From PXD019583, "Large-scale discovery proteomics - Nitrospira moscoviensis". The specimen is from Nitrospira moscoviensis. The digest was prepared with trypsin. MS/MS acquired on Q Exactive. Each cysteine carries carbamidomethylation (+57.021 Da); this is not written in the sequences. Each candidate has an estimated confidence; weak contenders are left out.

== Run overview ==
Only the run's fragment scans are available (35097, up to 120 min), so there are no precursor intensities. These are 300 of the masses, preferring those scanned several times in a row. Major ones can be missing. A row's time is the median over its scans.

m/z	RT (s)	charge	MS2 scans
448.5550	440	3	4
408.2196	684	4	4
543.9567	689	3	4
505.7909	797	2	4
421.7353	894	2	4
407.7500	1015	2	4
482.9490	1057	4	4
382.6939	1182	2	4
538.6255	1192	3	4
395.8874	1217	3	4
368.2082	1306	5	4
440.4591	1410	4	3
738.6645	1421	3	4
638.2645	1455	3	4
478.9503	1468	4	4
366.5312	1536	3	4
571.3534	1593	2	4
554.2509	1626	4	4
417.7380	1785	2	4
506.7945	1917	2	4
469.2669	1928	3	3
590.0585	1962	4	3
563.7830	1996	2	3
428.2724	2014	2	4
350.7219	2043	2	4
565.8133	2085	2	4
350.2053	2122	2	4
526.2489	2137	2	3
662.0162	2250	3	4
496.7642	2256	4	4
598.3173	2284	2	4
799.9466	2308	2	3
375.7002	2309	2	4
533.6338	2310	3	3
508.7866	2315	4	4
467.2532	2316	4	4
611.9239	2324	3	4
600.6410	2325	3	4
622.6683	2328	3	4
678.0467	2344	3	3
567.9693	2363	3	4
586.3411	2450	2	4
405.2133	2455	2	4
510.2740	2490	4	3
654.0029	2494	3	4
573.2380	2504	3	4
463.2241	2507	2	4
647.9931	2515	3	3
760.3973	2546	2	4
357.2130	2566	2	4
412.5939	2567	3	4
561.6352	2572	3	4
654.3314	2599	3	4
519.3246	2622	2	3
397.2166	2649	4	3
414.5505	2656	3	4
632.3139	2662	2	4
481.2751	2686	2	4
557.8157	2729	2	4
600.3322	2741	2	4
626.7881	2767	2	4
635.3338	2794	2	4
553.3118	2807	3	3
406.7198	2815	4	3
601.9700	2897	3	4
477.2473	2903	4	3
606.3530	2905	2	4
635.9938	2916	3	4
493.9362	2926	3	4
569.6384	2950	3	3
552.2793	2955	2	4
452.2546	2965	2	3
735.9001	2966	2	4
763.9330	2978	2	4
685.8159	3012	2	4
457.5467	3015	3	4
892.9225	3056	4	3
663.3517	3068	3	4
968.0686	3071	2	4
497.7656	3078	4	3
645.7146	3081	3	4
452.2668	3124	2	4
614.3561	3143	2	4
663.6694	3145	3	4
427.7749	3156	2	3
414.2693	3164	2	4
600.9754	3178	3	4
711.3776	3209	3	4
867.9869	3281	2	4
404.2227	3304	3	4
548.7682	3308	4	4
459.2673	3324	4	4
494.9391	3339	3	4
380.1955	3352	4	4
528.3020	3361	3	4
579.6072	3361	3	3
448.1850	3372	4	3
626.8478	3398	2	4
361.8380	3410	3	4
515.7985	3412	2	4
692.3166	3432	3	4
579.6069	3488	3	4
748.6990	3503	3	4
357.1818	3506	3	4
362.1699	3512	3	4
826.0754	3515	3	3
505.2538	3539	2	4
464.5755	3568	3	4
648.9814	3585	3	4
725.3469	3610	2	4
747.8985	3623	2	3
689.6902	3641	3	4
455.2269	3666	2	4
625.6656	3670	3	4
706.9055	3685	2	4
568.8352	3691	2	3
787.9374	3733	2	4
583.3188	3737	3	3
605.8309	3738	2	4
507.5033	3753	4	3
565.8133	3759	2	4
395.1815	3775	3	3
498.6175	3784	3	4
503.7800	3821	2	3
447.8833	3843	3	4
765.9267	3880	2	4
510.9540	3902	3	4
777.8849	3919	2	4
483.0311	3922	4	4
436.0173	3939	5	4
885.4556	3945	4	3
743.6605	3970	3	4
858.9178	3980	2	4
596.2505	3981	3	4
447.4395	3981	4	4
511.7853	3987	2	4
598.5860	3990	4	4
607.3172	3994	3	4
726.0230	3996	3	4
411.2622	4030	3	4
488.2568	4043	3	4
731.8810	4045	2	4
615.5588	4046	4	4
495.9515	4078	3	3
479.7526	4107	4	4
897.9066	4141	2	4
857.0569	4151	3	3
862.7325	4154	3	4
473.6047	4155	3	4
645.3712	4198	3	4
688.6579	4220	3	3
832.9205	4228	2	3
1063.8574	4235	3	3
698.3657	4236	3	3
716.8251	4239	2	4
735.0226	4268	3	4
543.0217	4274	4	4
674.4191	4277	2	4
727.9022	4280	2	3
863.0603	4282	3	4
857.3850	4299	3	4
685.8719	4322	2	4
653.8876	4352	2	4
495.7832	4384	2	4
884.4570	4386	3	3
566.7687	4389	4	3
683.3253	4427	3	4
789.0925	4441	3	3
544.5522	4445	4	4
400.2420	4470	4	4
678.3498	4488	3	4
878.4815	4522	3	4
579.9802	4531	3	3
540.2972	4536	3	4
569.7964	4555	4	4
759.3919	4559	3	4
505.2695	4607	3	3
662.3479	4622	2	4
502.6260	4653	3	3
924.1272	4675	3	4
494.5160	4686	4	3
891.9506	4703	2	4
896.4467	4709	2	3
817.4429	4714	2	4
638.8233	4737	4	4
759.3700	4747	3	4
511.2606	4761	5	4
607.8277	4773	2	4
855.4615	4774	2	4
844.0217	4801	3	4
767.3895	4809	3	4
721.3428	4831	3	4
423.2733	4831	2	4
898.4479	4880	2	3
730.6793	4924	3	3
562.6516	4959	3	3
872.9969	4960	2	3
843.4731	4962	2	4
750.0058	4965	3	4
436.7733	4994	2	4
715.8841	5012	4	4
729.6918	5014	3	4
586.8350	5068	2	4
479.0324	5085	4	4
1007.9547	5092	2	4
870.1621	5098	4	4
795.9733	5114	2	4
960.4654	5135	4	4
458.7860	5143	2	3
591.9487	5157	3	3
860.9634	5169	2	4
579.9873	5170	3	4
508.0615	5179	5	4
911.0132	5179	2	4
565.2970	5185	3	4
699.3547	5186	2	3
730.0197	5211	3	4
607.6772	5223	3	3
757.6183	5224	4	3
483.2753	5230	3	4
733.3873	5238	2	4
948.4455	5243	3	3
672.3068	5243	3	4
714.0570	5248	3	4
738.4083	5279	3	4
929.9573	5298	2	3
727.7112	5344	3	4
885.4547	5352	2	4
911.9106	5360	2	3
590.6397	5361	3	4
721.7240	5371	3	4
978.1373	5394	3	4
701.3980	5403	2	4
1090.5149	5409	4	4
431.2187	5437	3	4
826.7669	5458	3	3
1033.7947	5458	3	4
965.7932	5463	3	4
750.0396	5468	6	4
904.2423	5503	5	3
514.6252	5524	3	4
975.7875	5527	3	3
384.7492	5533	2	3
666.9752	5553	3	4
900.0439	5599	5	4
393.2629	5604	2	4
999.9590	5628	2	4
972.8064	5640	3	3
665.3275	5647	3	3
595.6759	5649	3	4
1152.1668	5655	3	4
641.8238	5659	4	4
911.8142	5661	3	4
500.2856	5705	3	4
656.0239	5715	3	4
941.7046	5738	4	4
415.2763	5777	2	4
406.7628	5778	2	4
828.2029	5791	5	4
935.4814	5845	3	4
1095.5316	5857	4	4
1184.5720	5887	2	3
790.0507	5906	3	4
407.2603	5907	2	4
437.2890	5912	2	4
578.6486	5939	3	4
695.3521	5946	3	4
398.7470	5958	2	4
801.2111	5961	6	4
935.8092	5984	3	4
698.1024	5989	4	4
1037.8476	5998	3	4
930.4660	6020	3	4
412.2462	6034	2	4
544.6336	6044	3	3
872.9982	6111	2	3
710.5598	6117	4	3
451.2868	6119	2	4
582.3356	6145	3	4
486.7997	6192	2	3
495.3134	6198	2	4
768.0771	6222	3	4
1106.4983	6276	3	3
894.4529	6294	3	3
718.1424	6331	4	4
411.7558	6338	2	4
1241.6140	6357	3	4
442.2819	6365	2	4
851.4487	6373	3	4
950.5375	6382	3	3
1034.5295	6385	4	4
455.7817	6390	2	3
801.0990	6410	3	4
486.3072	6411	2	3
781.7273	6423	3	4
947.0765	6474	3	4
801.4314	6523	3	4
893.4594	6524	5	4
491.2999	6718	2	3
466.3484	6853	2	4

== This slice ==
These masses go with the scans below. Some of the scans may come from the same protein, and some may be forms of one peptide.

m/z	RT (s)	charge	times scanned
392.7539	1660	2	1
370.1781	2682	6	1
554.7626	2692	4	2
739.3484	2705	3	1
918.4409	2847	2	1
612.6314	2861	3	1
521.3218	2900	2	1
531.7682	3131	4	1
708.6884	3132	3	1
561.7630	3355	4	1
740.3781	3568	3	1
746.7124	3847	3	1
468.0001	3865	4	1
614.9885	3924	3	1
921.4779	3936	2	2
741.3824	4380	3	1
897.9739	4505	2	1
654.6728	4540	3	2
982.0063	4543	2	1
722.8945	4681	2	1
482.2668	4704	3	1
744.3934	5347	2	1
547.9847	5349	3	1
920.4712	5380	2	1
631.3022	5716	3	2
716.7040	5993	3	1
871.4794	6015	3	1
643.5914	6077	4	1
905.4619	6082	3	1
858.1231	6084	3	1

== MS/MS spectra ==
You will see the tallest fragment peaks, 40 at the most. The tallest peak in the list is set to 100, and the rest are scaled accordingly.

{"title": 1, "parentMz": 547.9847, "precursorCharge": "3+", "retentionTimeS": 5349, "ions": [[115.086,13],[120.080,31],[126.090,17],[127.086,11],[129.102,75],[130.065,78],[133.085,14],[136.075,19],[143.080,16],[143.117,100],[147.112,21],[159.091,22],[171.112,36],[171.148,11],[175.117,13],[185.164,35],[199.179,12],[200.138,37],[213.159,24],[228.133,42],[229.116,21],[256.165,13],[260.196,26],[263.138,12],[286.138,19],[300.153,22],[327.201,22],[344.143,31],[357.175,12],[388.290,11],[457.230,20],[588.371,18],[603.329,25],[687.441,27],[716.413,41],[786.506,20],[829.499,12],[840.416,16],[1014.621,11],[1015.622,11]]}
Best hit: IVVQAGSSALLDDILK (prob. 90%)
Protein: ornithine cyclodeaminase (NITMOv2_0476, A0A0K2G8K6)
Peak identities:
- y1-H2O, 129.102
- y1, 147.112
- a2, 185.164
- b2, 213.159
- y2, 260.196
- y5, 603.329
- y6, 716.413
- y7, 829.499

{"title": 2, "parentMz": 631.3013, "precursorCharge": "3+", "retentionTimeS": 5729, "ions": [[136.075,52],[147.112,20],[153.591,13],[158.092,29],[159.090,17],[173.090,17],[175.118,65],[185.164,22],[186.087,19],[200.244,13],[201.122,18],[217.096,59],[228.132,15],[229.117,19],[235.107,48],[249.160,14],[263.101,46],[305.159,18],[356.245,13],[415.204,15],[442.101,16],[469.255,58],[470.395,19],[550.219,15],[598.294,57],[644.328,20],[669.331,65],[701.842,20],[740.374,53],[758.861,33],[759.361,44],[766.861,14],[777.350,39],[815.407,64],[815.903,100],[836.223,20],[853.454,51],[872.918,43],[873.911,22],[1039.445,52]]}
Best hit: FDLNDRYDLAAEFFR (prob. 99%)
Protein: Glucose-6-phosphate isomerase (NITMOv2_0275, A0A0K2G769)
Peak identities:
- imm(Y), 136.075
- y1-NH3, 158.092
- y1, 175.118
- int DL-CO, 201.122
- int LN, 228.132
- int DL, 229.117
- a2, 235.107
- b2, 263.101
- y2-NH3, 305.159
- y3, 469.255
- y4, 598.294
- y10²⁺, 644.328
- y5, 669.331
- y11²⁺, 701.842
- y6, 740.374
- y12²⁺, 758.861
- y12²⁺ isotope, 759.361
- b13-NH3²⁺, 777.350
- y13²⁺, 815.407
- y13²⁺ isotope, 815.903
- y7, 853.454
- y14²⁺, 872.918
- b8, 1039.445

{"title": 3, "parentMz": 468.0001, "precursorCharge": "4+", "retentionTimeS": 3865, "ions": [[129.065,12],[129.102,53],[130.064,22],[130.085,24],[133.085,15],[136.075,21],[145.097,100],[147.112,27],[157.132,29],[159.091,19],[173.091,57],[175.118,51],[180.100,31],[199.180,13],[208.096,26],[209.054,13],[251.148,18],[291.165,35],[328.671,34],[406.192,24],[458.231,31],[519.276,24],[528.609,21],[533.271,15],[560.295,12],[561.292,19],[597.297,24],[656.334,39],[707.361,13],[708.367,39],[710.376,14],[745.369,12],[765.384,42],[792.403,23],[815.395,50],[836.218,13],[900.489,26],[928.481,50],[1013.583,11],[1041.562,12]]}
Best hit: TALPLRDDFAIHLDGSK (prob. 90%)
Protein: Uncharacterized protein (NITMOv2_1725, A0A0K2GB22)
Peak identities:
- y1-H2O, 129.102
- y1-NH3, 130.085
- a2, 145.097
- y1, 147.112
- b2, 173.091
- y3, 291.165
- y6²⁺, 328.671
- y4, 406.192
- y5, 519.276
- y14³⁺, 528.609
- int PLRDD, 597.297
- y6, 656.334
- y14²⁺, 792.403

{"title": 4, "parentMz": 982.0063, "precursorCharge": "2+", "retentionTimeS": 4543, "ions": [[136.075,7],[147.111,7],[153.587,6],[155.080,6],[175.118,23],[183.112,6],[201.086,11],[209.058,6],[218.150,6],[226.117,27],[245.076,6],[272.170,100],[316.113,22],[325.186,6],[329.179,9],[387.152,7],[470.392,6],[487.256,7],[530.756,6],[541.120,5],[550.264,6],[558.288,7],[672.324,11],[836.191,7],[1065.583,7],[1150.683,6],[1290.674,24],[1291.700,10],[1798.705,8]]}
Best hit: KAESAANPGAYLGAAMGALAK as its M+1 isotope (prob. 90%)
Protein: Glucose-6-phosphate isomerase (NITMOv2_0275, A0A0K2G769)
Peak identities:
- imm(Y), 136.075
- y1, 147.111
- b2-NH3, 183.112
- y2, 218.150
- int PGA, 226.117
- b3, 329.179
- b5, 487.256
- b11²⁺, 530.756
- b6, 558.288
- b7, 672.324
- y11, 1065.583
- y14, 1290.674

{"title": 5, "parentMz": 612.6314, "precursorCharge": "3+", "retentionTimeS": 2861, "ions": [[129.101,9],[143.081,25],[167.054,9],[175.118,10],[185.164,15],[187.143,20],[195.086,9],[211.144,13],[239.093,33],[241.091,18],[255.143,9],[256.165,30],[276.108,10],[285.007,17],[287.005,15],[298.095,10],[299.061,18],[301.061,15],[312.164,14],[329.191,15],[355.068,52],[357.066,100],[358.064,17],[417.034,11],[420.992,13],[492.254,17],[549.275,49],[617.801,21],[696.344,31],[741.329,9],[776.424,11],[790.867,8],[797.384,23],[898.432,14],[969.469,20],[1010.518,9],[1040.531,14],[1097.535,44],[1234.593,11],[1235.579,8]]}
Best hit: AALVSCHGAATTFGYGPR (prob. 99%)
Protein: Glucose-6-phosphate isomerase (NITMOv2_0275, A0A0K2G769)
Peak identities:
- b2, 143.081
- y1, 175.118
- int HG, 195.086
- y2-NH3, 255.143
- b3, 256.165
- int CH, 298.095
- y3-NH3, 312.164
- y3, 329.191
- y4, 492.254
- y5, 549.275
- y12²⁺, 617.801
- y6, 696.344
- y14²⁺, 741.329
- y15²⁺, 790.867
- y7, 797.384
- y8, 898.432
- y9, 969.469
- y11, 1097.535
- y12, 1234.593

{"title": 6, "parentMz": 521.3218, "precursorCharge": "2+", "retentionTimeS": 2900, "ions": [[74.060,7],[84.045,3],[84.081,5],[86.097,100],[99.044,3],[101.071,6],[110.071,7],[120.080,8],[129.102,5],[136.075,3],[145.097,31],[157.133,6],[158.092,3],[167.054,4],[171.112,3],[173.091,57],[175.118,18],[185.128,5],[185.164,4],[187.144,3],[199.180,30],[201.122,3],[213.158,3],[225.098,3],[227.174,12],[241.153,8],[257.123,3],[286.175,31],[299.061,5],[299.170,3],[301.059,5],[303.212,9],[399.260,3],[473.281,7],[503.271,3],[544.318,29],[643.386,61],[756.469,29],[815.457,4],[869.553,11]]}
Best hit: TALIVANALR (prob. 99%)
Protein: Uncharacterized protein (NITMOv2_1725, A0A0K2GB22)
Peak identities:
- a1, 74.060
- imm(L/I), 86.097
- a2, 145.097
- int AL-CO, 157.133
- y1-NH3, 158.092
- int VA, 171.112
- b2, 173.091
- y1, 175.118
- int AL, 185.128
- int IV-CO, 185.164
- int LI-CO, 199.180
- int IV, 213.158
- int LI, 227.174
- int ANA, 257.123
- b3, 286.175
- int NAL, 299.170
- b4, 399.260
- y4, 473.281
- y5, 544.318
- y6, 643.386
- y7, 756.469
- y8, 869.553

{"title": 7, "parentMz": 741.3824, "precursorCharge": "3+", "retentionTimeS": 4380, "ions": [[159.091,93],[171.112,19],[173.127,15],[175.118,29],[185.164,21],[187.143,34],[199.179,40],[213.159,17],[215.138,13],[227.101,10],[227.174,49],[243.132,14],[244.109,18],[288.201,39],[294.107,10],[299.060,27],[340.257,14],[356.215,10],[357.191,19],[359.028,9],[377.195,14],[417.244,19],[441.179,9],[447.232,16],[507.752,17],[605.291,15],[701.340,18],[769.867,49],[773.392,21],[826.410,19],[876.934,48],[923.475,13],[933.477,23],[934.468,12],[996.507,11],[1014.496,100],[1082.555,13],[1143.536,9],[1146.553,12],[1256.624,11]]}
Best hit: LGWLTLHEQMPERVDELR (prob. 99%)
Protein: Glucose-6-phosphate isomerase (NITMOv2_0275, A0A0K2G769)
Peak identities:
- imm(W), 159.091
- b2, 171.112
- y1, 175.118
- int LT-CO, 187.143
- int LT, 215.138
- int PE, 227.101
- int EL, 243.132
- int GW, 244.109
- y2, 288.201
- b3, 357.191
- y3, 417.244
- y11²⁺, 701.340
- y12²⁺, 769.867
- y13²⁺, 826.410
- y14²⁺, 876.934
- y15²⁺, 933.477
- y8-NH3, 996.507

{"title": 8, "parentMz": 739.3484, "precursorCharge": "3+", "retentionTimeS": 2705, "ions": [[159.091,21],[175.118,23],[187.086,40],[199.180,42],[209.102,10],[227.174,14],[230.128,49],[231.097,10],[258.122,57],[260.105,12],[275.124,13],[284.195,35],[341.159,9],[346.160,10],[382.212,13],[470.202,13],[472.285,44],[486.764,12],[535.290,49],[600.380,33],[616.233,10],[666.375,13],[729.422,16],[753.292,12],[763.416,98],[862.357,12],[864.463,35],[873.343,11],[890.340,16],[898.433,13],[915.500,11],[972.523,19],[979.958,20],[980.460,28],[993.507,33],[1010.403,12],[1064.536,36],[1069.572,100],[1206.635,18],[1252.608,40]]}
Best hit: AWYDEHAHHPGWEKPSLR (prob. 99%)
Protein: Nitrogen regulatory protein P-II (NITMOv2_3722, A0A0K2GGY9)
Peak identities:
- imm(W), 159.091
- y1, 175.118
- int HA, 209.102
- a2, 230.128
- b2, 258.122
- int HH, 275.124
- int PGW, 341.159
- int HAH, 346.160
- int PGWE, 470.202
- y4, 472.285
- y8²⁺, 486.764
- y9²⁺, 535.290
- y5, 600.380
- y6, 729.422
- b7, 873.343
- y15²⁺, 898.433
- y7, 915.500
- y8, 972.523
- y16²⁺, 979.958
- y16²⁺ isotope, 980.460
- b8, 1010.403
- y9, 1069.572
- y10, 1206.635
Likely co-fragmented peptide: LIGMAETPPSLHGR, 2+, precursor 739.89. Ions: b2 227.174, b3 284.195, y7 763.416, y8 864.463, y9 993.507, y10 1064.536, y12 1252.608

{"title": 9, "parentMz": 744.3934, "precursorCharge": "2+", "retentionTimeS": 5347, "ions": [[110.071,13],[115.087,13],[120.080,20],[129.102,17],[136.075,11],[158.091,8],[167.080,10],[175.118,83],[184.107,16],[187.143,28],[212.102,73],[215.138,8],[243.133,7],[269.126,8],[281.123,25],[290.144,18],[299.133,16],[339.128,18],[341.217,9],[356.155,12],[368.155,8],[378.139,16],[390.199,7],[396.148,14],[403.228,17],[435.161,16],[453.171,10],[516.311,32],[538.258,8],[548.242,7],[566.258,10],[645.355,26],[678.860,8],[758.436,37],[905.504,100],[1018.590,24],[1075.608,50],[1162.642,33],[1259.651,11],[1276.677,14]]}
Best hit: GGPNSGIFLELIDR (prob. 99%)
Protein: Glucose-6-phosphate isomerase (NITMOv2_0275, A0A0K2G769)
Peak identities:
- imm(F), 120.080
- y1-NH3, 158.091
- y1, 175.118
- a3, 184.107
- b3, 212.102
- int LE-CO, 215.138
- int LE, 243.133
- int PNS-H2O, 281.123
- y2, 290.144
- int PNS, 299.133
- int GPNS, 356.155
- int FLE, 390.199
- b5-NH3, 396.148
- y3, 403.228
- b6-NH3, 453.171
- y4, 516.311
- b7-NH3, 566.258
- y5, 645.355
- y12-NH3²⁺, 678.860
- y6, 758.436
- y7, 905.504
- y8, 1018.590
- y9, 1075.608
- y10, 1162.642
- y11-NH3, 1259.651
- y11, 1276.677

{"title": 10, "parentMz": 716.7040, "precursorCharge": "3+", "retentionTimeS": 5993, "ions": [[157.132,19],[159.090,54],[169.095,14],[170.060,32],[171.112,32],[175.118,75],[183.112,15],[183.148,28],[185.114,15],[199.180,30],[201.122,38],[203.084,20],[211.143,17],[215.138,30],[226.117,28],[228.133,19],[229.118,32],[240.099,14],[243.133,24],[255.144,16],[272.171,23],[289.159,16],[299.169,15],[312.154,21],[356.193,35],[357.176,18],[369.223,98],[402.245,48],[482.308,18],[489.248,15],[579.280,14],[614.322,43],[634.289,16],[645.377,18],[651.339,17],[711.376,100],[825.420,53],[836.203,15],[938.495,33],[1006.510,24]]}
Best hit: MALEYGFGQVIINPPDIGGR as its M+1 isotope (prob. 90%)
Protein: Glucose-6-phosphate isomerase (NITMOv2_0275, A0A0K2G769)
Peak identities:
- y1, 175.118
- b2, 203.084
- int IGG, 228.133
- y3, 289.159
- y7²⁺, 356.193
- y4, 402.245
- y6, 614.322
- y7, 711.376
- y8, 825.420
- y9, 938.495

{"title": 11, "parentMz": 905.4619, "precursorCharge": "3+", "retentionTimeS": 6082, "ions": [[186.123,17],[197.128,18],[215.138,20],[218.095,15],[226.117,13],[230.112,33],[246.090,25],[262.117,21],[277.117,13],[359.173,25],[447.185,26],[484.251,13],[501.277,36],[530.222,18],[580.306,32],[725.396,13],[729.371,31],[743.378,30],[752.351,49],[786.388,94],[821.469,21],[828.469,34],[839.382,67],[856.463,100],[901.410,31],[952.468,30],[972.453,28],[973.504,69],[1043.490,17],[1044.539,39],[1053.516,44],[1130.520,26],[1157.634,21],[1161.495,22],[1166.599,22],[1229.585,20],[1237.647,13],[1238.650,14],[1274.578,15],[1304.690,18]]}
Best hit: TRGELWIPSFDTAALTLSGDEYLR as its M+3 isotope (prob. 90%)
Protein: Proteinase inhibitor I42 chagasin domain-containing protein (NITMOv2_4487, A0A0K2GIU6)
Peak identities:
- int PSFD, 447.185
- int WIPS, 484.251
- y4, 580.306
- b6, 743.378
- y6, 752.351
- a7, 828.469
- y7, 839.382
- b7, 856.463
- y8, 952.468
- y9, 1053.516
- y10, 1166.599

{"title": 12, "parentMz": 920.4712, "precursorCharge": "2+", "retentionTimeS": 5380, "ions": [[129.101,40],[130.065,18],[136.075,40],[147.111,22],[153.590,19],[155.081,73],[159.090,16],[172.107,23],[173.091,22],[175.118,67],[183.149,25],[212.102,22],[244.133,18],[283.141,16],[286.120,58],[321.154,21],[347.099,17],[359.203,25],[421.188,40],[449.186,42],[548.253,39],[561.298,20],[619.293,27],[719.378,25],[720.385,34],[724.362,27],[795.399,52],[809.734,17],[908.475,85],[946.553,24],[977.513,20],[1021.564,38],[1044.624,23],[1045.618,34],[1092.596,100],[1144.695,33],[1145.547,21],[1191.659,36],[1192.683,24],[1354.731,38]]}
Best hit: AEPGMYVAILAYTTPSR (prob. 90%)
Protein: Glucose-6-phosphate isomerase (NITMOv2_0275, A0A0K2G769)
Peak identities:
- imm(Y), 136.075
- int PG, 155.081
- a2, 173.091
- y1, 175.118
- int PGM, 286.120
- y3, 359.203
- int PGMY, 449.186
- int PGMYV, 548.253
- y5, 561.298
- int PGMYVA, 619.293
- y6, 724.362
- y7, 795.399
- y8, 908.475
- y9, 1021.564
- y10, 1092.596
- y11, 1191.659
- y12, 1354.731

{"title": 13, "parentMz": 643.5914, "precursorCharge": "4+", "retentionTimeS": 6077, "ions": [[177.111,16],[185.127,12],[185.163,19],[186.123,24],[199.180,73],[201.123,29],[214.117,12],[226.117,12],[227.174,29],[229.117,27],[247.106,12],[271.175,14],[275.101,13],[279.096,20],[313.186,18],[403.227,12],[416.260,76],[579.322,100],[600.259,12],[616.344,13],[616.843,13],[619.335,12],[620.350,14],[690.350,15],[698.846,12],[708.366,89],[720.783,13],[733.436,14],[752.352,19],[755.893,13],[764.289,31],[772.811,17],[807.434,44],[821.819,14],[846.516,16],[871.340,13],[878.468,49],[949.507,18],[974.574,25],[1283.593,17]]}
Best hit: IINAIHALQQEYDLAAVEYGALR (prob. 99%)
Protein: Uncharacterized protein (NITMOv2_1725, A0A0K2GB22)
Peak identities:
- int AI, 185.127
- a2, 199.180
- int DL-CO, 201.123
- b2, 227.174
- int DL, 229.117
- y2-NH3, 271.175
- int YD, 279.096
- int ALQ, 313.186
- y4, 416.260
- y5, 579.322
- b11²⁺, 616.344
- b11²⁺ isotope, 616.843
- y6-H2O, 690.350
- y6, 708.366
- b7, 733.436
- y7, 807.434
- b8, 846.516
- y8, 878.468
- y9, 949.507
- b9, 974.574

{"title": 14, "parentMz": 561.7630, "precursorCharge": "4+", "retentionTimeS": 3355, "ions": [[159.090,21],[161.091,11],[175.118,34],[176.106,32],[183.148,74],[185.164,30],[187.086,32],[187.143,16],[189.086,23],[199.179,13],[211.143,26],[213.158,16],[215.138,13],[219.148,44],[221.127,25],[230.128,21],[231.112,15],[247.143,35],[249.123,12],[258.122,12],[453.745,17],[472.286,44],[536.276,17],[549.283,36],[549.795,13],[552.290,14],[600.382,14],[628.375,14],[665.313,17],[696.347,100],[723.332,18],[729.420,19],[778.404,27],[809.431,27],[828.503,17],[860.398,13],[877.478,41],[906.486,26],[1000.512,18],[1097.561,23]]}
Best hit: unknown

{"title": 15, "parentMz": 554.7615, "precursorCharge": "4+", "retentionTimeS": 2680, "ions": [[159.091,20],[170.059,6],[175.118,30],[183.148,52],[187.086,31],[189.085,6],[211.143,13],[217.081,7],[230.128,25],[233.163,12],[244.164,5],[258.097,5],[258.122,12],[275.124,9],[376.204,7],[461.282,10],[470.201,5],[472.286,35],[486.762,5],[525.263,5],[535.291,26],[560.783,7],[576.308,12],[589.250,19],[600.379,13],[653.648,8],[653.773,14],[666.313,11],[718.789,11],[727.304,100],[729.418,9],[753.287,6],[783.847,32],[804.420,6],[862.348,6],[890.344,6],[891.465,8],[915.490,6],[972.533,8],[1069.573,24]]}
Same neutral mass as scan 8, at another charge and at about the same time. The peaks in common include that scan's b2, y1, y4, y5, y6, y8²⁺, y9 and y9²⁺.
Best hit: AWYDEHAHHPGWEKPSLR (prob. 90%)
Protein: Nitrogen regulatory protein P-II (NITMOv2_3722, A0A0K2GGY9)
Peak identities:
- imm(W), 159.091
- y1, 175.118
- a2, 230.128
- b2, 258.122
- int PGWE, 470.201
- y4, 472.286
- y8²⁺, 486.762
- y9²⁺, 535.291
- y5, 600.379
- y16³⁺, 653.648
- y6, 729.418
- y9, 1069.573

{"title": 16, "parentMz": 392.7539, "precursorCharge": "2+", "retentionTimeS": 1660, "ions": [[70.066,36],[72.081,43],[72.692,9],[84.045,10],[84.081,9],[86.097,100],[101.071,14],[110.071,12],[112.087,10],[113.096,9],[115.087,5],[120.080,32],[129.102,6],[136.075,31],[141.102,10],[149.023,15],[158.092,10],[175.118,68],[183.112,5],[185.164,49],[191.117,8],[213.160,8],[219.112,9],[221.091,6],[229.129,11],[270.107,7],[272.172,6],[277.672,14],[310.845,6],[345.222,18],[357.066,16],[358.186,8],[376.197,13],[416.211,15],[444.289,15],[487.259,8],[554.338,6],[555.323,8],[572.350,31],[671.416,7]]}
Best hit: LVQVGIR (prob. 90%)
Protein: Agmatinase 1 (speB, A0A0K2GIH9)
Peak identities:
- imm(V), 72.081
- imm(Q-NH3), 84.045
- imm(L/I), 86.097
- imm(Q), 101.071
- imm(R-NH3), 112.087
- y1-NH3, 158.092
- y1, 175.118
- a2, 185.164
- b2, 213.160
- y3, 345.222
- y4, 444.289
- y5-NH3, 555.323
- y5, 572.350
- y6, 671.416

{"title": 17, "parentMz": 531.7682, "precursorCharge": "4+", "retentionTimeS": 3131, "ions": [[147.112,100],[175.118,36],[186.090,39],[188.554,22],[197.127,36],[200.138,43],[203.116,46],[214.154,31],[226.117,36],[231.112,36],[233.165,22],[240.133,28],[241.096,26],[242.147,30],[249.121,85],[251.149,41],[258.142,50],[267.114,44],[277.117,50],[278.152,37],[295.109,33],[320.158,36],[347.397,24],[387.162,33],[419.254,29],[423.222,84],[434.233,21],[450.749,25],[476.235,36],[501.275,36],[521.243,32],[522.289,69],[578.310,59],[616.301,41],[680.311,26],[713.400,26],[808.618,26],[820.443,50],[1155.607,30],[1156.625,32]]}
Best hit: M[Oxidation]FEFQAAKPGTHQIVFEK (prob. 90%)
Protein: Proteinase inhibitor I42 chagasin domain-containing protein (NITMOv2_4487, A0A0K2GIU6)
Peak identities:
- y1, 147.112
- b2-CH4SO, 231.112
- y2-H2O, 258.142
- a2, 267.114
- b2, 295.109
- y3, 423.222
- y7²⁺, 450.749
- y8²⁺, 501.275
- int PGTHQ, 521.243
- y4, 522.289
- y10²⁺, 578.310
- y13²⁺, 713.400
- y10, 1155.607

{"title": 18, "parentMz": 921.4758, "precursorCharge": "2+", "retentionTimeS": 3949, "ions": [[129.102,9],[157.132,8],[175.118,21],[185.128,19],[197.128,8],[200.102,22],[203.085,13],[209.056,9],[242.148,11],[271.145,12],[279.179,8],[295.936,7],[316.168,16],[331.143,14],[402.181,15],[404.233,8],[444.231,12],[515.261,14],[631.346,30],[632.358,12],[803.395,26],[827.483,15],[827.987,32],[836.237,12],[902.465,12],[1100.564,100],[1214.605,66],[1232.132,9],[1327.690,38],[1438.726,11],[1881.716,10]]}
Best hit: IAMAQINPTVGDIAGNTR (prob. 99%)
Protein: Glutamine-dependent NAD(+) synthetase (nadE, A0A0K2G9R3)
Peak identities:
- a2, 157.132
- y1, 175.118
- b2, 185.128
- int AQ, 200.102
- int AM, 203.085
- int QI, 242.148
- b3, 316.168
- int MAQ, 331.143
- int AMAQ, 402.181
- b5, 515.261
- y6, 631.346
- y8, 803.395
- y9, 902.465
- y11, 1100.564
- y12, 1214.605
- y13, 1327.690
- y14-NH3, 1438.726

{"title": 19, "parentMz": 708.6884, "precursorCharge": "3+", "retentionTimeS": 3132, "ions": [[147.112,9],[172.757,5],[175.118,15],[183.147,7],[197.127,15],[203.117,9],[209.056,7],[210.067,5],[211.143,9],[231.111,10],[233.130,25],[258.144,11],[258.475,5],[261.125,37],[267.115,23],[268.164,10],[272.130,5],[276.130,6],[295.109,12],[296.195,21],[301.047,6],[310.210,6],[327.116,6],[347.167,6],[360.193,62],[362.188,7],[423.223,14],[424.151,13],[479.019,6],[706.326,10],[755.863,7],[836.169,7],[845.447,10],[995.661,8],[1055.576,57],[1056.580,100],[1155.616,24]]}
Same neutral mass as scan 17, at another charge and at about the same time. Shared peaks include that scan's b2, y1, y3 and y10.
Best hit: M[Oxidation]FEFQAAKPGTHQIVFEK (prob. 90%)
Protein: Proteinase inhibitor I42 chagasin domain-containing protein (NITMOv2_4487, A0A0K2GIU6)
Peak identities:
- y1, 147.112
- b2-CH4SO, 231.111
- y2-H2O, 258.144
- a2, 267.115
- b2, 295.109
- y3, 423.223
- b3, 424.151
- y10, 1155.616

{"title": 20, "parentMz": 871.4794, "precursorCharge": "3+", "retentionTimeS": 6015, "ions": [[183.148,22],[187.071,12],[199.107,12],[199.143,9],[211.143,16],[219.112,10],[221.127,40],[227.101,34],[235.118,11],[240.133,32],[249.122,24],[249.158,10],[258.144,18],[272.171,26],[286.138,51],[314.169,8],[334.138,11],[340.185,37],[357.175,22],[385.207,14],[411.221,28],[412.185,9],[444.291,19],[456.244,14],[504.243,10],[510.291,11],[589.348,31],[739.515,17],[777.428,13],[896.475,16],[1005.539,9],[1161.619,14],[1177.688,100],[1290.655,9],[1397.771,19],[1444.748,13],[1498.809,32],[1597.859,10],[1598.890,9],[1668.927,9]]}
Best hit: ADVVAFPELAVTGYPPEDLLLKPR as its M+2 isotope (prob. 90%)
Protein: Glutamine-dependent NAD(+) synthetase (nadE, A0A0K2G9R3)
Peak identities:
- b2, 187.071
- int PE-CO, 199.107
- int VV, 199.143
- int AF, 219.112
- int PE, 227.101
- a3, 258.144
- y2, 272.171
- b3, 286.138
- int DVV, 314.169
- int PEL, 340.185
- b4, 385.207
- int PELA, 411.221
- b5, 456.244
- int PELAV, 510.291
- y10²⁺, 589.348
- y6, 739.515
- b22-NH3²⁺, 1161.619
- y10, 1177.688
- y12, 1397.771
- y13, 1498.809
- y15, 1668.927

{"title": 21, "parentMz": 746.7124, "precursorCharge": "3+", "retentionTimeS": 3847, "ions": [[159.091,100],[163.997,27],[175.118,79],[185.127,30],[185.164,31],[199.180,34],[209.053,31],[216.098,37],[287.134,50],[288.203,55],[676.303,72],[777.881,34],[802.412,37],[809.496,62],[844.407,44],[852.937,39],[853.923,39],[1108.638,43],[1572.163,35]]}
Relative to scan 7, the neutral mass is about 15.99 Da heavier. Shared peaks include scan 7's y1 and y2. Shifted by that mass, divided by the ion's charge: scan 7's y12²⁺ to 777.881.
Best hit: LGWLTLHEQM[Oxidation]PERVDELR (prob. 60%) or other (prob. 40%)
Protein: Glucose-6-phosphate isomerase (NITMOv2_0275, A0A0K2G769), if the peptide is right
Peak identities:
- imm(W), 159.091
- y1, 175.118
- y2, 288.203
- y12²⁺, 777.881
- b14²⁺, 853.923

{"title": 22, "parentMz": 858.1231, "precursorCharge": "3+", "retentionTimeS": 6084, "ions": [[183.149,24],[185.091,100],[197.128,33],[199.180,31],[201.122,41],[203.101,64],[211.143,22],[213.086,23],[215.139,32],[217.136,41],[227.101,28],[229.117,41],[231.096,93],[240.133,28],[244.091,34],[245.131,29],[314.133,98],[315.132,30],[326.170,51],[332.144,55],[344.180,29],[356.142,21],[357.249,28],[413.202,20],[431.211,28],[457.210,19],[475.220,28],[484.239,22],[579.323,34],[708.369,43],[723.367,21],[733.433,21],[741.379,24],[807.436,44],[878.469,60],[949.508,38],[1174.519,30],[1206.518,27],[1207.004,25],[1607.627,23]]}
Best hit: IINAIHALQQEYDLAAVEYGALR as its M+1 isotope (prob. 90%)
Protein: Uncharacterized protein (NITMOv2_1725, A0A0K2GB22)
Peak identities:
- a2, 199.180
- y5, 579.323
- y6, 708.369
- b7, 733.433
- y7, 807.436
- y8, 878.469
- y9, 949.508

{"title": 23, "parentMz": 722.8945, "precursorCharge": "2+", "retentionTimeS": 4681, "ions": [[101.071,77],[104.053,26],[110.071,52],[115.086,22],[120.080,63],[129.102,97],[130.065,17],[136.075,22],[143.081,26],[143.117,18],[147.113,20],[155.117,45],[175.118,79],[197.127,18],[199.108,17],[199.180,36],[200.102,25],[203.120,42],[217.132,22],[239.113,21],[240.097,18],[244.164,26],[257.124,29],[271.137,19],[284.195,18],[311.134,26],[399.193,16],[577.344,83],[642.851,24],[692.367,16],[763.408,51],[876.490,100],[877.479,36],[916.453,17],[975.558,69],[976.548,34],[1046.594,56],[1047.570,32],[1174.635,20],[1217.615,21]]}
Best hit: AAQQAVIADFLAAR (prob. 99%)
Protein: Polymerase beta nucleotidyltransferase domain-containing protein (NITMOv2_2741, A0A0K2GDX1)
Peak identities:
- imm(Q), 101.071
- a2, 115.086
- imm(F), 120.080
- b2, 143.081
- y1, 175.118
- int AQ, 200.102
- int QQ, 257.124
- b3, 271.137
- int AVI, 284.195
- b4, 399.193
- y5, 577.344
- y12-H2O²⁺, 642.851
- y6, 692.367
- y7, 763.408
- y8, 876.490
- y9, 975.558
- y10, 1046.594

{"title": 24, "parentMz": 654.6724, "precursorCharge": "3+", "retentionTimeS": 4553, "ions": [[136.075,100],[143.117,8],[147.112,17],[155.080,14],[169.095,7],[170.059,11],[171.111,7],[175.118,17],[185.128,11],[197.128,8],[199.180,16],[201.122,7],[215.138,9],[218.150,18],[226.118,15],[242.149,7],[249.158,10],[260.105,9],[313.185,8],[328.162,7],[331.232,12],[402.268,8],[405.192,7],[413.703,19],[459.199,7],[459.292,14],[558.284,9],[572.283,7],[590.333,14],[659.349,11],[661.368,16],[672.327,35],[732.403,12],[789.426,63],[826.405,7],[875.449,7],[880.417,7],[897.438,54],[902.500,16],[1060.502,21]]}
Best hit: KAESAANPGAYLGAAMGALAK (prob. 99%)
Protein: Glucose-6-phosphate isomerase (NITMOv2_0275, A0A0K2G769)
Peak identities:
- imm(Y), 136.075
- int LG-CO, 143.117
- y1, 147.112
- int PG, 155.080
- int LG, 171.111
- int AL, 185.128
- y2-NH3, 201.122
- y2, 218.150
- int PGA, 226.118
- int LGA, 242.149
- int AMG, 260.105
- int LGAA, 313.185
- y3, 331.232
- y4, 402.268
- b9-NH3²⁺, 405.192
- b9²⁺, 413.703
- y5, 459.292
- b6, 558.284
- y6, 590.333
- y7, 661.368
- b7, 672.327
- y8, 732.403
- y9, 789.426
- b9, 826.405
- b10-NH3, 880.417
- b10, 897.438
- y10, 902.500
- b11, 1060.502

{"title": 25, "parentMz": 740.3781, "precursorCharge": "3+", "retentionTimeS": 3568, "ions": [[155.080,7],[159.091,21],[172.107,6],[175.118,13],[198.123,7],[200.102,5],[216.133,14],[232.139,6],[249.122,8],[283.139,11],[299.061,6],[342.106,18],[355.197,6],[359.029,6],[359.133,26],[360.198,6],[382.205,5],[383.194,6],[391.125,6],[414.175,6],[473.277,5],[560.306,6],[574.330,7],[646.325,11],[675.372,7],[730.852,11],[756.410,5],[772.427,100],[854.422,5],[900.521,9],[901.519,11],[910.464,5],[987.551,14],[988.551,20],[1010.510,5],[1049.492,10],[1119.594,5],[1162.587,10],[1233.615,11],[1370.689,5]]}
Best hit: QATVIAAGHHALSNAAAVMTER (prob. 90%)
Protein: Glutamine-dependent NAD(+) synthetase (nadE, A0A0K2G9R3)
Peak identities:
- a2, 172.107
- y1, 175.118
- b2, 200.102
- b3-H2O, 283.139
- b4-H2O, 382.205
- b4-NH3, 383.194
- y18²⁺, 910.464
- y20²⁺, 1010.510
- y10, 1049.492
- y11, 1162.587
- y12, 1233.615
- y13, 1370.689

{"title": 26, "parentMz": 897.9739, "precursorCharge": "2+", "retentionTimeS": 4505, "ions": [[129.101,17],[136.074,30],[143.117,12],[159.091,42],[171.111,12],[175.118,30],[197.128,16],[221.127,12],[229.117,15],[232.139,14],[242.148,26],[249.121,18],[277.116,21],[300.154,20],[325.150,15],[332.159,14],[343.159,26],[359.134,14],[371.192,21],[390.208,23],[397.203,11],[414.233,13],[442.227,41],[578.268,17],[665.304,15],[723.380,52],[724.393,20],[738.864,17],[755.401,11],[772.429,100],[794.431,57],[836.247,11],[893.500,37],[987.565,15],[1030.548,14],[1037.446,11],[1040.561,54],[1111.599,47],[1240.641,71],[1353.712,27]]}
Best hit: AAVEAIEAFVAPHVGTGR (prob. 99%)
Protein: Agmatinase 1 (speB, A0A0K2GIH9)
Peak identities:
- int AV-CO, 143.117
- int AV, 171.111
- y1, 175.118
- int VE, 229.117
- y2, 232.139
- b3, 242.148
- int AVE, 300.154
- b4, 371.192
- y4, 390.208
- a5, 414.233
- b5, 442.227
- y7, 723.380
- b8, 755.401
- y8, 794.431
- y9, 893.500
- y10, 1040.561
- y11, 1111.599
- y12, 1240.641
- y13, 1353.712

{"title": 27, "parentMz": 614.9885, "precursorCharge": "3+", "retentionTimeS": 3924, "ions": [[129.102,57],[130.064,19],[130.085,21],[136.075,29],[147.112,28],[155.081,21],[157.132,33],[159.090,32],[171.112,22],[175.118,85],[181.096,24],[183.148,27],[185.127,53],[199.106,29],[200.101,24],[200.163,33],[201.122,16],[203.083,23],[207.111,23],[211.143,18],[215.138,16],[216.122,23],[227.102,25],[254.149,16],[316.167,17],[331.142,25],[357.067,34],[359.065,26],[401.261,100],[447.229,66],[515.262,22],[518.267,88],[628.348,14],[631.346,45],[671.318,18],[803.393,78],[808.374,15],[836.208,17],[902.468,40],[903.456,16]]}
Best hit: IAMAQINPTVGDIAGNTR as its M+1 isotope (prob. 99%)
Protein: Glutamine-dependent NAD(+) synthetase (nadE, A0A0K2G9R3)
Peak identities:
- a2, 157.132
- int PT-CO, 171.112
- y1, 175.118
- int PT-H2O, 181.096
- b2, 185.127
- int PT, 199.106
- int AQ, 200.101
- int TV, 201.122
- int AM, 203.083
- b3, 316.167
- int MAQ, 331.142
- y4, 447.229
- b5, 515.262
- y5, 518.267
- b6, 628.348
- y6, 631.346
- y8, 803.393
- y9, 902.468

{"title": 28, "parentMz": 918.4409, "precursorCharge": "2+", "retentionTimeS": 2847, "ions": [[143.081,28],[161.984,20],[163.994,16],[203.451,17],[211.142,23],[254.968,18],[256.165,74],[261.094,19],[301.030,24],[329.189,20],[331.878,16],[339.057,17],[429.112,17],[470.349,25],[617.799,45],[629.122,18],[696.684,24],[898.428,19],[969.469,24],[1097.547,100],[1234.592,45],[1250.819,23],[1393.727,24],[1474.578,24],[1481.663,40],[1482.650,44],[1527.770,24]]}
The same neutral mass as scan 5, at another charge and at about the same time. The peaks in common include scan 5's b2, b3, y3, y8, y9, y11, y12 and y12²⁺.
Best hit: AALVSCHGAATTFGYGPR (prob. 90%)
Protein: Glucose-6-phosphate isomerase (NITMOv2_0275, A0A0K2G769)
Peak identities:
- b2, 143.081
- b3, 256.165
- y3, 329.189
- y12²⁺, 617.799
- y8, 898.428
- y9, 969.469
- y11, 1097.547
- y12, 1234.592
- y14, 1481.663

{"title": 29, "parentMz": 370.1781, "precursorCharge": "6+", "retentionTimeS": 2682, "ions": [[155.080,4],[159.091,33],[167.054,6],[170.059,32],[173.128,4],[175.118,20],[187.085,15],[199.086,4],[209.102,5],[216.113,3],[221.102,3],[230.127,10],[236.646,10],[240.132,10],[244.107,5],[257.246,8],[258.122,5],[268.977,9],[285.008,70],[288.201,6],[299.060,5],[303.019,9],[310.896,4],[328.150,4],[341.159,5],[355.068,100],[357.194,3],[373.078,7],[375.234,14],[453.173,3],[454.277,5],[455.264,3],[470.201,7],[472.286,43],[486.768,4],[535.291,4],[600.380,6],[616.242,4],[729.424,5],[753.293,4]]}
Same neutral mass as scan 8, in a different charge state and at about the same time. Shared peaks include scan 8's b2, y1, y4, y5, y6, y8²⁺ and y9²⁺.
Best hit: AWYDEHAHHPGWEKPSLR (prob. 99%)
Protein: Nitrogen regulatory protein P-II (NITMOv2_3722, A0A0K2GGY9)
Peak identities:
- imm(W), 159.091
- y1, 175.118
- a2, 230.127
- y4²⁺, 236.646
- b2, 258.122
- y2, 288.201
- int PGW, 341.159
- y9³⁺, 357.194
- y3, 375.234
- int DEHA, 453.173
- y4-H2O, 454.277
- y4-NH3, 455.264
- int PGWE, 470.201
- y4, 472.286
- y8²⁺, 486.768
- y9²⁺, 535.291
- y5, 600.380
- y6, 729.424

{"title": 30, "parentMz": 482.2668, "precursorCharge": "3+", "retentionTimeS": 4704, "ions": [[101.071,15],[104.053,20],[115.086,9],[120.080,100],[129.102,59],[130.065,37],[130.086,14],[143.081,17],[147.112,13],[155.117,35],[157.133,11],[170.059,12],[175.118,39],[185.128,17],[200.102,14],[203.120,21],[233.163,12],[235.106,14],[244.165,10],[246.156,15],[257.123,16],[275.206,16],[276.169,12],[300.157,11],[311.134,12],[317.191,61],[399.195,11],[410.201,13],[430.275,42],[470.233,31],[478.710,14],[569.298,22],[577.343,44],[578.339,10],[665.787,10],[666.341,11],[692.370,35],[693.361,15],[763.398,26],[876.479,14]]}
The same neutral mass as scan 23, in a different charge state and at about the same time. The peaks in common include that scan's b2, b4, y1, y5, y6, y7 and y8.
Best hit: AAQQAVIADFLAAR (prob. 99%)
Protein: Polymerase beta nucleotidyltransferase domain-containing protein (NITMOv2_2741, A0A0K2GDX1)
Peak identities:
- imm(Q), 101.071
- a2, 115.086
- imm(F), 120.080
- b2, 143.081
- int IA-CO, 157.133
- y1, 175.118
- int IA, 185.128
- int AQ, 200.102
- y2, 246.156
- int QQ, 257.123
- y3, 317.191
- b4, 399.195
- y4, 430.275
- b5, 470.233
- b6, 569.298
- y5, 577.343
- y6, 692.370
- y7, 763.398
- y8, 876.479

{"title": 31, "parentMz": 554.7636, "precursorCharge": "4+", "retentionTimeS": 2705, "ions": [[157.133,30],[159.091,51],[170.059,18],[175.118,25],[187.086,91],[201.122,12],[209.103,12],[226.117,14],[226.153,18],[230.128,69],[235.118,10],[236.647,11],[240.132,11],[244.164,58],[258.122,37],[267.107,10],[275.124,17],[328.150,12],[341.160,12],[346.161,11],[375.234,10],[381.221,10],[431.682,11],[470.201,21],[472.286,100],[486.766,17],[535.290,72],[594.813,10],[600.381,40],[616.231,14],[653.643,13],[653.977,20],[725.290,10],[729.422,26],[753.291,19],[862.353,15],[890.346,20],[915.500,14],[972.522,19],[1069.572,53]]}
Same neutral mass as scan 29, in a different charge state and at about the same time. The peaks in common include that scan's y1, y3, y4, y4²⁺, y5, y6, y8²⁺ and y9²⁺.
Best hit: AWYDEHAHHPGWEKPSLR (prob. 99%)
Protein: Nitrogen regulatory protein P-II (NITMOv2_3722, A0A0K2GGY9)
Peak identities:
- imm(W), 159.091
- y1, 175.118
- int SL, 201.122
- int HA, 209.103
- int KP, 226.153
- a2, 230.128
- int HP, 235.118
- y4²⁺, 236.647
- b2, 258.122
- int EH, 267.107
- int HH, 275.124
- int PGW, 341.160
- int HAH, 346.161
- y3, 375.234
- int PGWE, 470.201
- y4, 472.286
- y8²⁺, 486.766
- y9²⁺, 535.290
- y10-H2O²⁺, 594.813
- y5, 600.381
- y16³⁺, 653.643
- y16³⁺ isotope, 653.977
- y6, 729.422
- y7, 915.500
- y8, 972.522
- y9, 1069.572

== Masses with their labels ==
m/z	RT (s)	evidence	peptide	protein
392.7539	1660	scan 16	LVQVGIR	speB
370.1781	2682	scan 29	AWYDEHAHHPGWEKPSLR	Nitrogen regulatory protein P-II (A0A0K2GGY9)
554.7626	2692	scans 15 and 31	AWYDEHAHHPGWEKPSLR	Nitrogen regulatory protein P-II (A0A0K2GGY9)
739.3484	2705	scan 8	AWYDEHAHHPGWEKPSLR	Nitrogen regulatory protein P-II (A0A0K2GGY9)
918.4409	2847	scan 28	AALVSCHGAATTFGYGPR	Glucose-6-phosphate isomerase (A0A0K2G769)
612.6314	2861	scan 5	AALVSCHGAATTFGYGPR	Glucose-6-phosphate isomerase (A0A0K2G769)
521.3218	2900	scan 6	TALIVANALR	Uncharacterized protein (A0A0K2GB22)
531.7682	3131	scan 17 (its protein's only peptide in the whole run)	M[Oxidation]FEFQAAKPGTHQIVFEK	Proteinase inhibitor I42 chagasin domain-containing protein (A0A0K2GIU6) (rests on one peptide)
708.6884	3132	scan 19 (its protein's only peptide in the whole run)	M[Oxidation]FEFQAAKPGTHQIVFEK	Proteinase inhibitor I42 chagasin domain-containing protein (A0A0K2GIU6) (rests on one peptide)
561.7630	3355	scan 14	unknown	-
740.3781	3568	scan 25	QATVIAAGHHALSNAAAVMTER	nadE
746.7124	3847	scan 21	LGWLTLHEQM[Oxidation]PERVDELR (uncertain)	Glucose-6-phosphate isomerase (A0A0K2G769), if the peptide is right
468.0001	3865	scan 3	TALPLRDDFAIHLDGSK	Uncharacterized protein (A0A0K2GB22)
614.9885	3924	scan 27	IAMAQINPTVGDIAGNTR as its M+1 isotope	nadE
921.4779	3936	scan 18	IAMAQINPTVGDIAGNTR	nadE
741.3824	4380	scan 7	LGWLTLHEQMPERVDELR	Glucose-6-phosphate isomerase (A0A0K2G769)
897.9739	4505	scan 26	AAVEAIEAFVAPHVGTGR	speB
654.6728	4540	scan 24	KAESAANPGAYLGAAMGALAK	Glucose-6-phosphate isomerase (A0A0K2G769)
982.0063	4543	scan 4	KAESAANPGAYLGAAMGALAK as its M+1 isotope	Glucose-6-phosphate isomerase (A0A0K2G769)
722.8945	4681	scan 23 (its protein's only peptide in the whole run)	AAQQAVIADFLAAR	Polymerase beta nucleotidyltransferase domain-containing protein (A0A0K2GDX1) (rests on one peptide)
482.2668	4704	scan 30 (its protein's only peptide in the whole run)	AAQQAVIADFLAAR	Polymerase beta nucleotidyltransferase domain-containing protein (A0A0K2GDX1) (rests on one peptide)
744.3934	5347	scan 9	GGPNSGIFLELIDR	Glucose-6-phosphate isomerase (A0A0K2G769)
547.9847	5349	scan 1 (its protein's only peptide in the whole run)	IVVQAGSSALLDDILK	ornithine cyclodeaminase (A0A0K2G8K6) (rests on one peptide)
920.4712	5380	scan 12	AEPGMYVAILAYTTPSR	Glucose-6-phosphate isomerase (A0A0K2G769)
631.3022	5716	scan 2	FDLNDRYDLAAEFFR	Glucose-6-phosphate isomerase (A0A0K2G769)
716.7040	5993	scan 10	MALEYGFGQVIINPPDIGGR as its M+1 isotope	Glucose-6-phosphate isomerase (A0A0K2G769)
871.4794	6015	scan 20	ADVVAFPELAVTGYPPEDLLLKPR as its M+2 isotope	nadE
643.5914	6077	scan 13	IINAIHALQQEYDLAAVEYGALR	Uncharacterized protein (A0A0K2GB22)
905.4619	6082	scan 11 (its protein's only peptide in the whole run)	TRGELWIPSFDTAALTLSGDEYLR as its M+3 isotope	Proteinase inhibitor I42 chagasin domain-containing protein (A0A0K2GIU6) (rests on one peptide)
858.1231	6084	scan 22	IINAIHALQQEYDLAAVEYGALR as its M+1 isotope	Uncharacterized protein (A0A0K2GB22)

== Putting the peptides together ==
- Scans 2, 4, 5, 7, 9, 10, 12, 24 and 28: 7 peptides of Glucose-6-phosphate isomerase (NITMOv2_0275, A0A0K2G769). These scans cover residues 52-69, 184-203, 238-258, 344-358, 419-435, 446-463 and 474-487 of its 564 residues. Scan 21 may belong here too.
- Scans 3, 6, 13 and 22: 3 peptides of Uncharacterized protein (NITMOv2_1725, A0A0K2GB22). These scans cover residues 227-243, 570-579 and 764-786 of its 851 residues.
- Scans 11, 17 and 19: 2 peptides of Proteinase inhibitor I42 chagasin domain-containing protein (NITMOv2_4487, A0A0K2GIU6). These scans cover residues 37-60 and 73-90 of its 114 residues.
- Scans 16 and 26: 2 peptides of Agmatinase 1 (speB, A0A0K2GIH9). These scans cover residues 93-110 and 172-178 of its 310 residues.
- Scans 18, 20, 25 and 27: 3 peptides of Glutamine-dependent NAD(+) synthetase (nadE, A0A0K2G9R3). These scans cover residues 6-23, 37-60 and 98-119 of its 590 residues.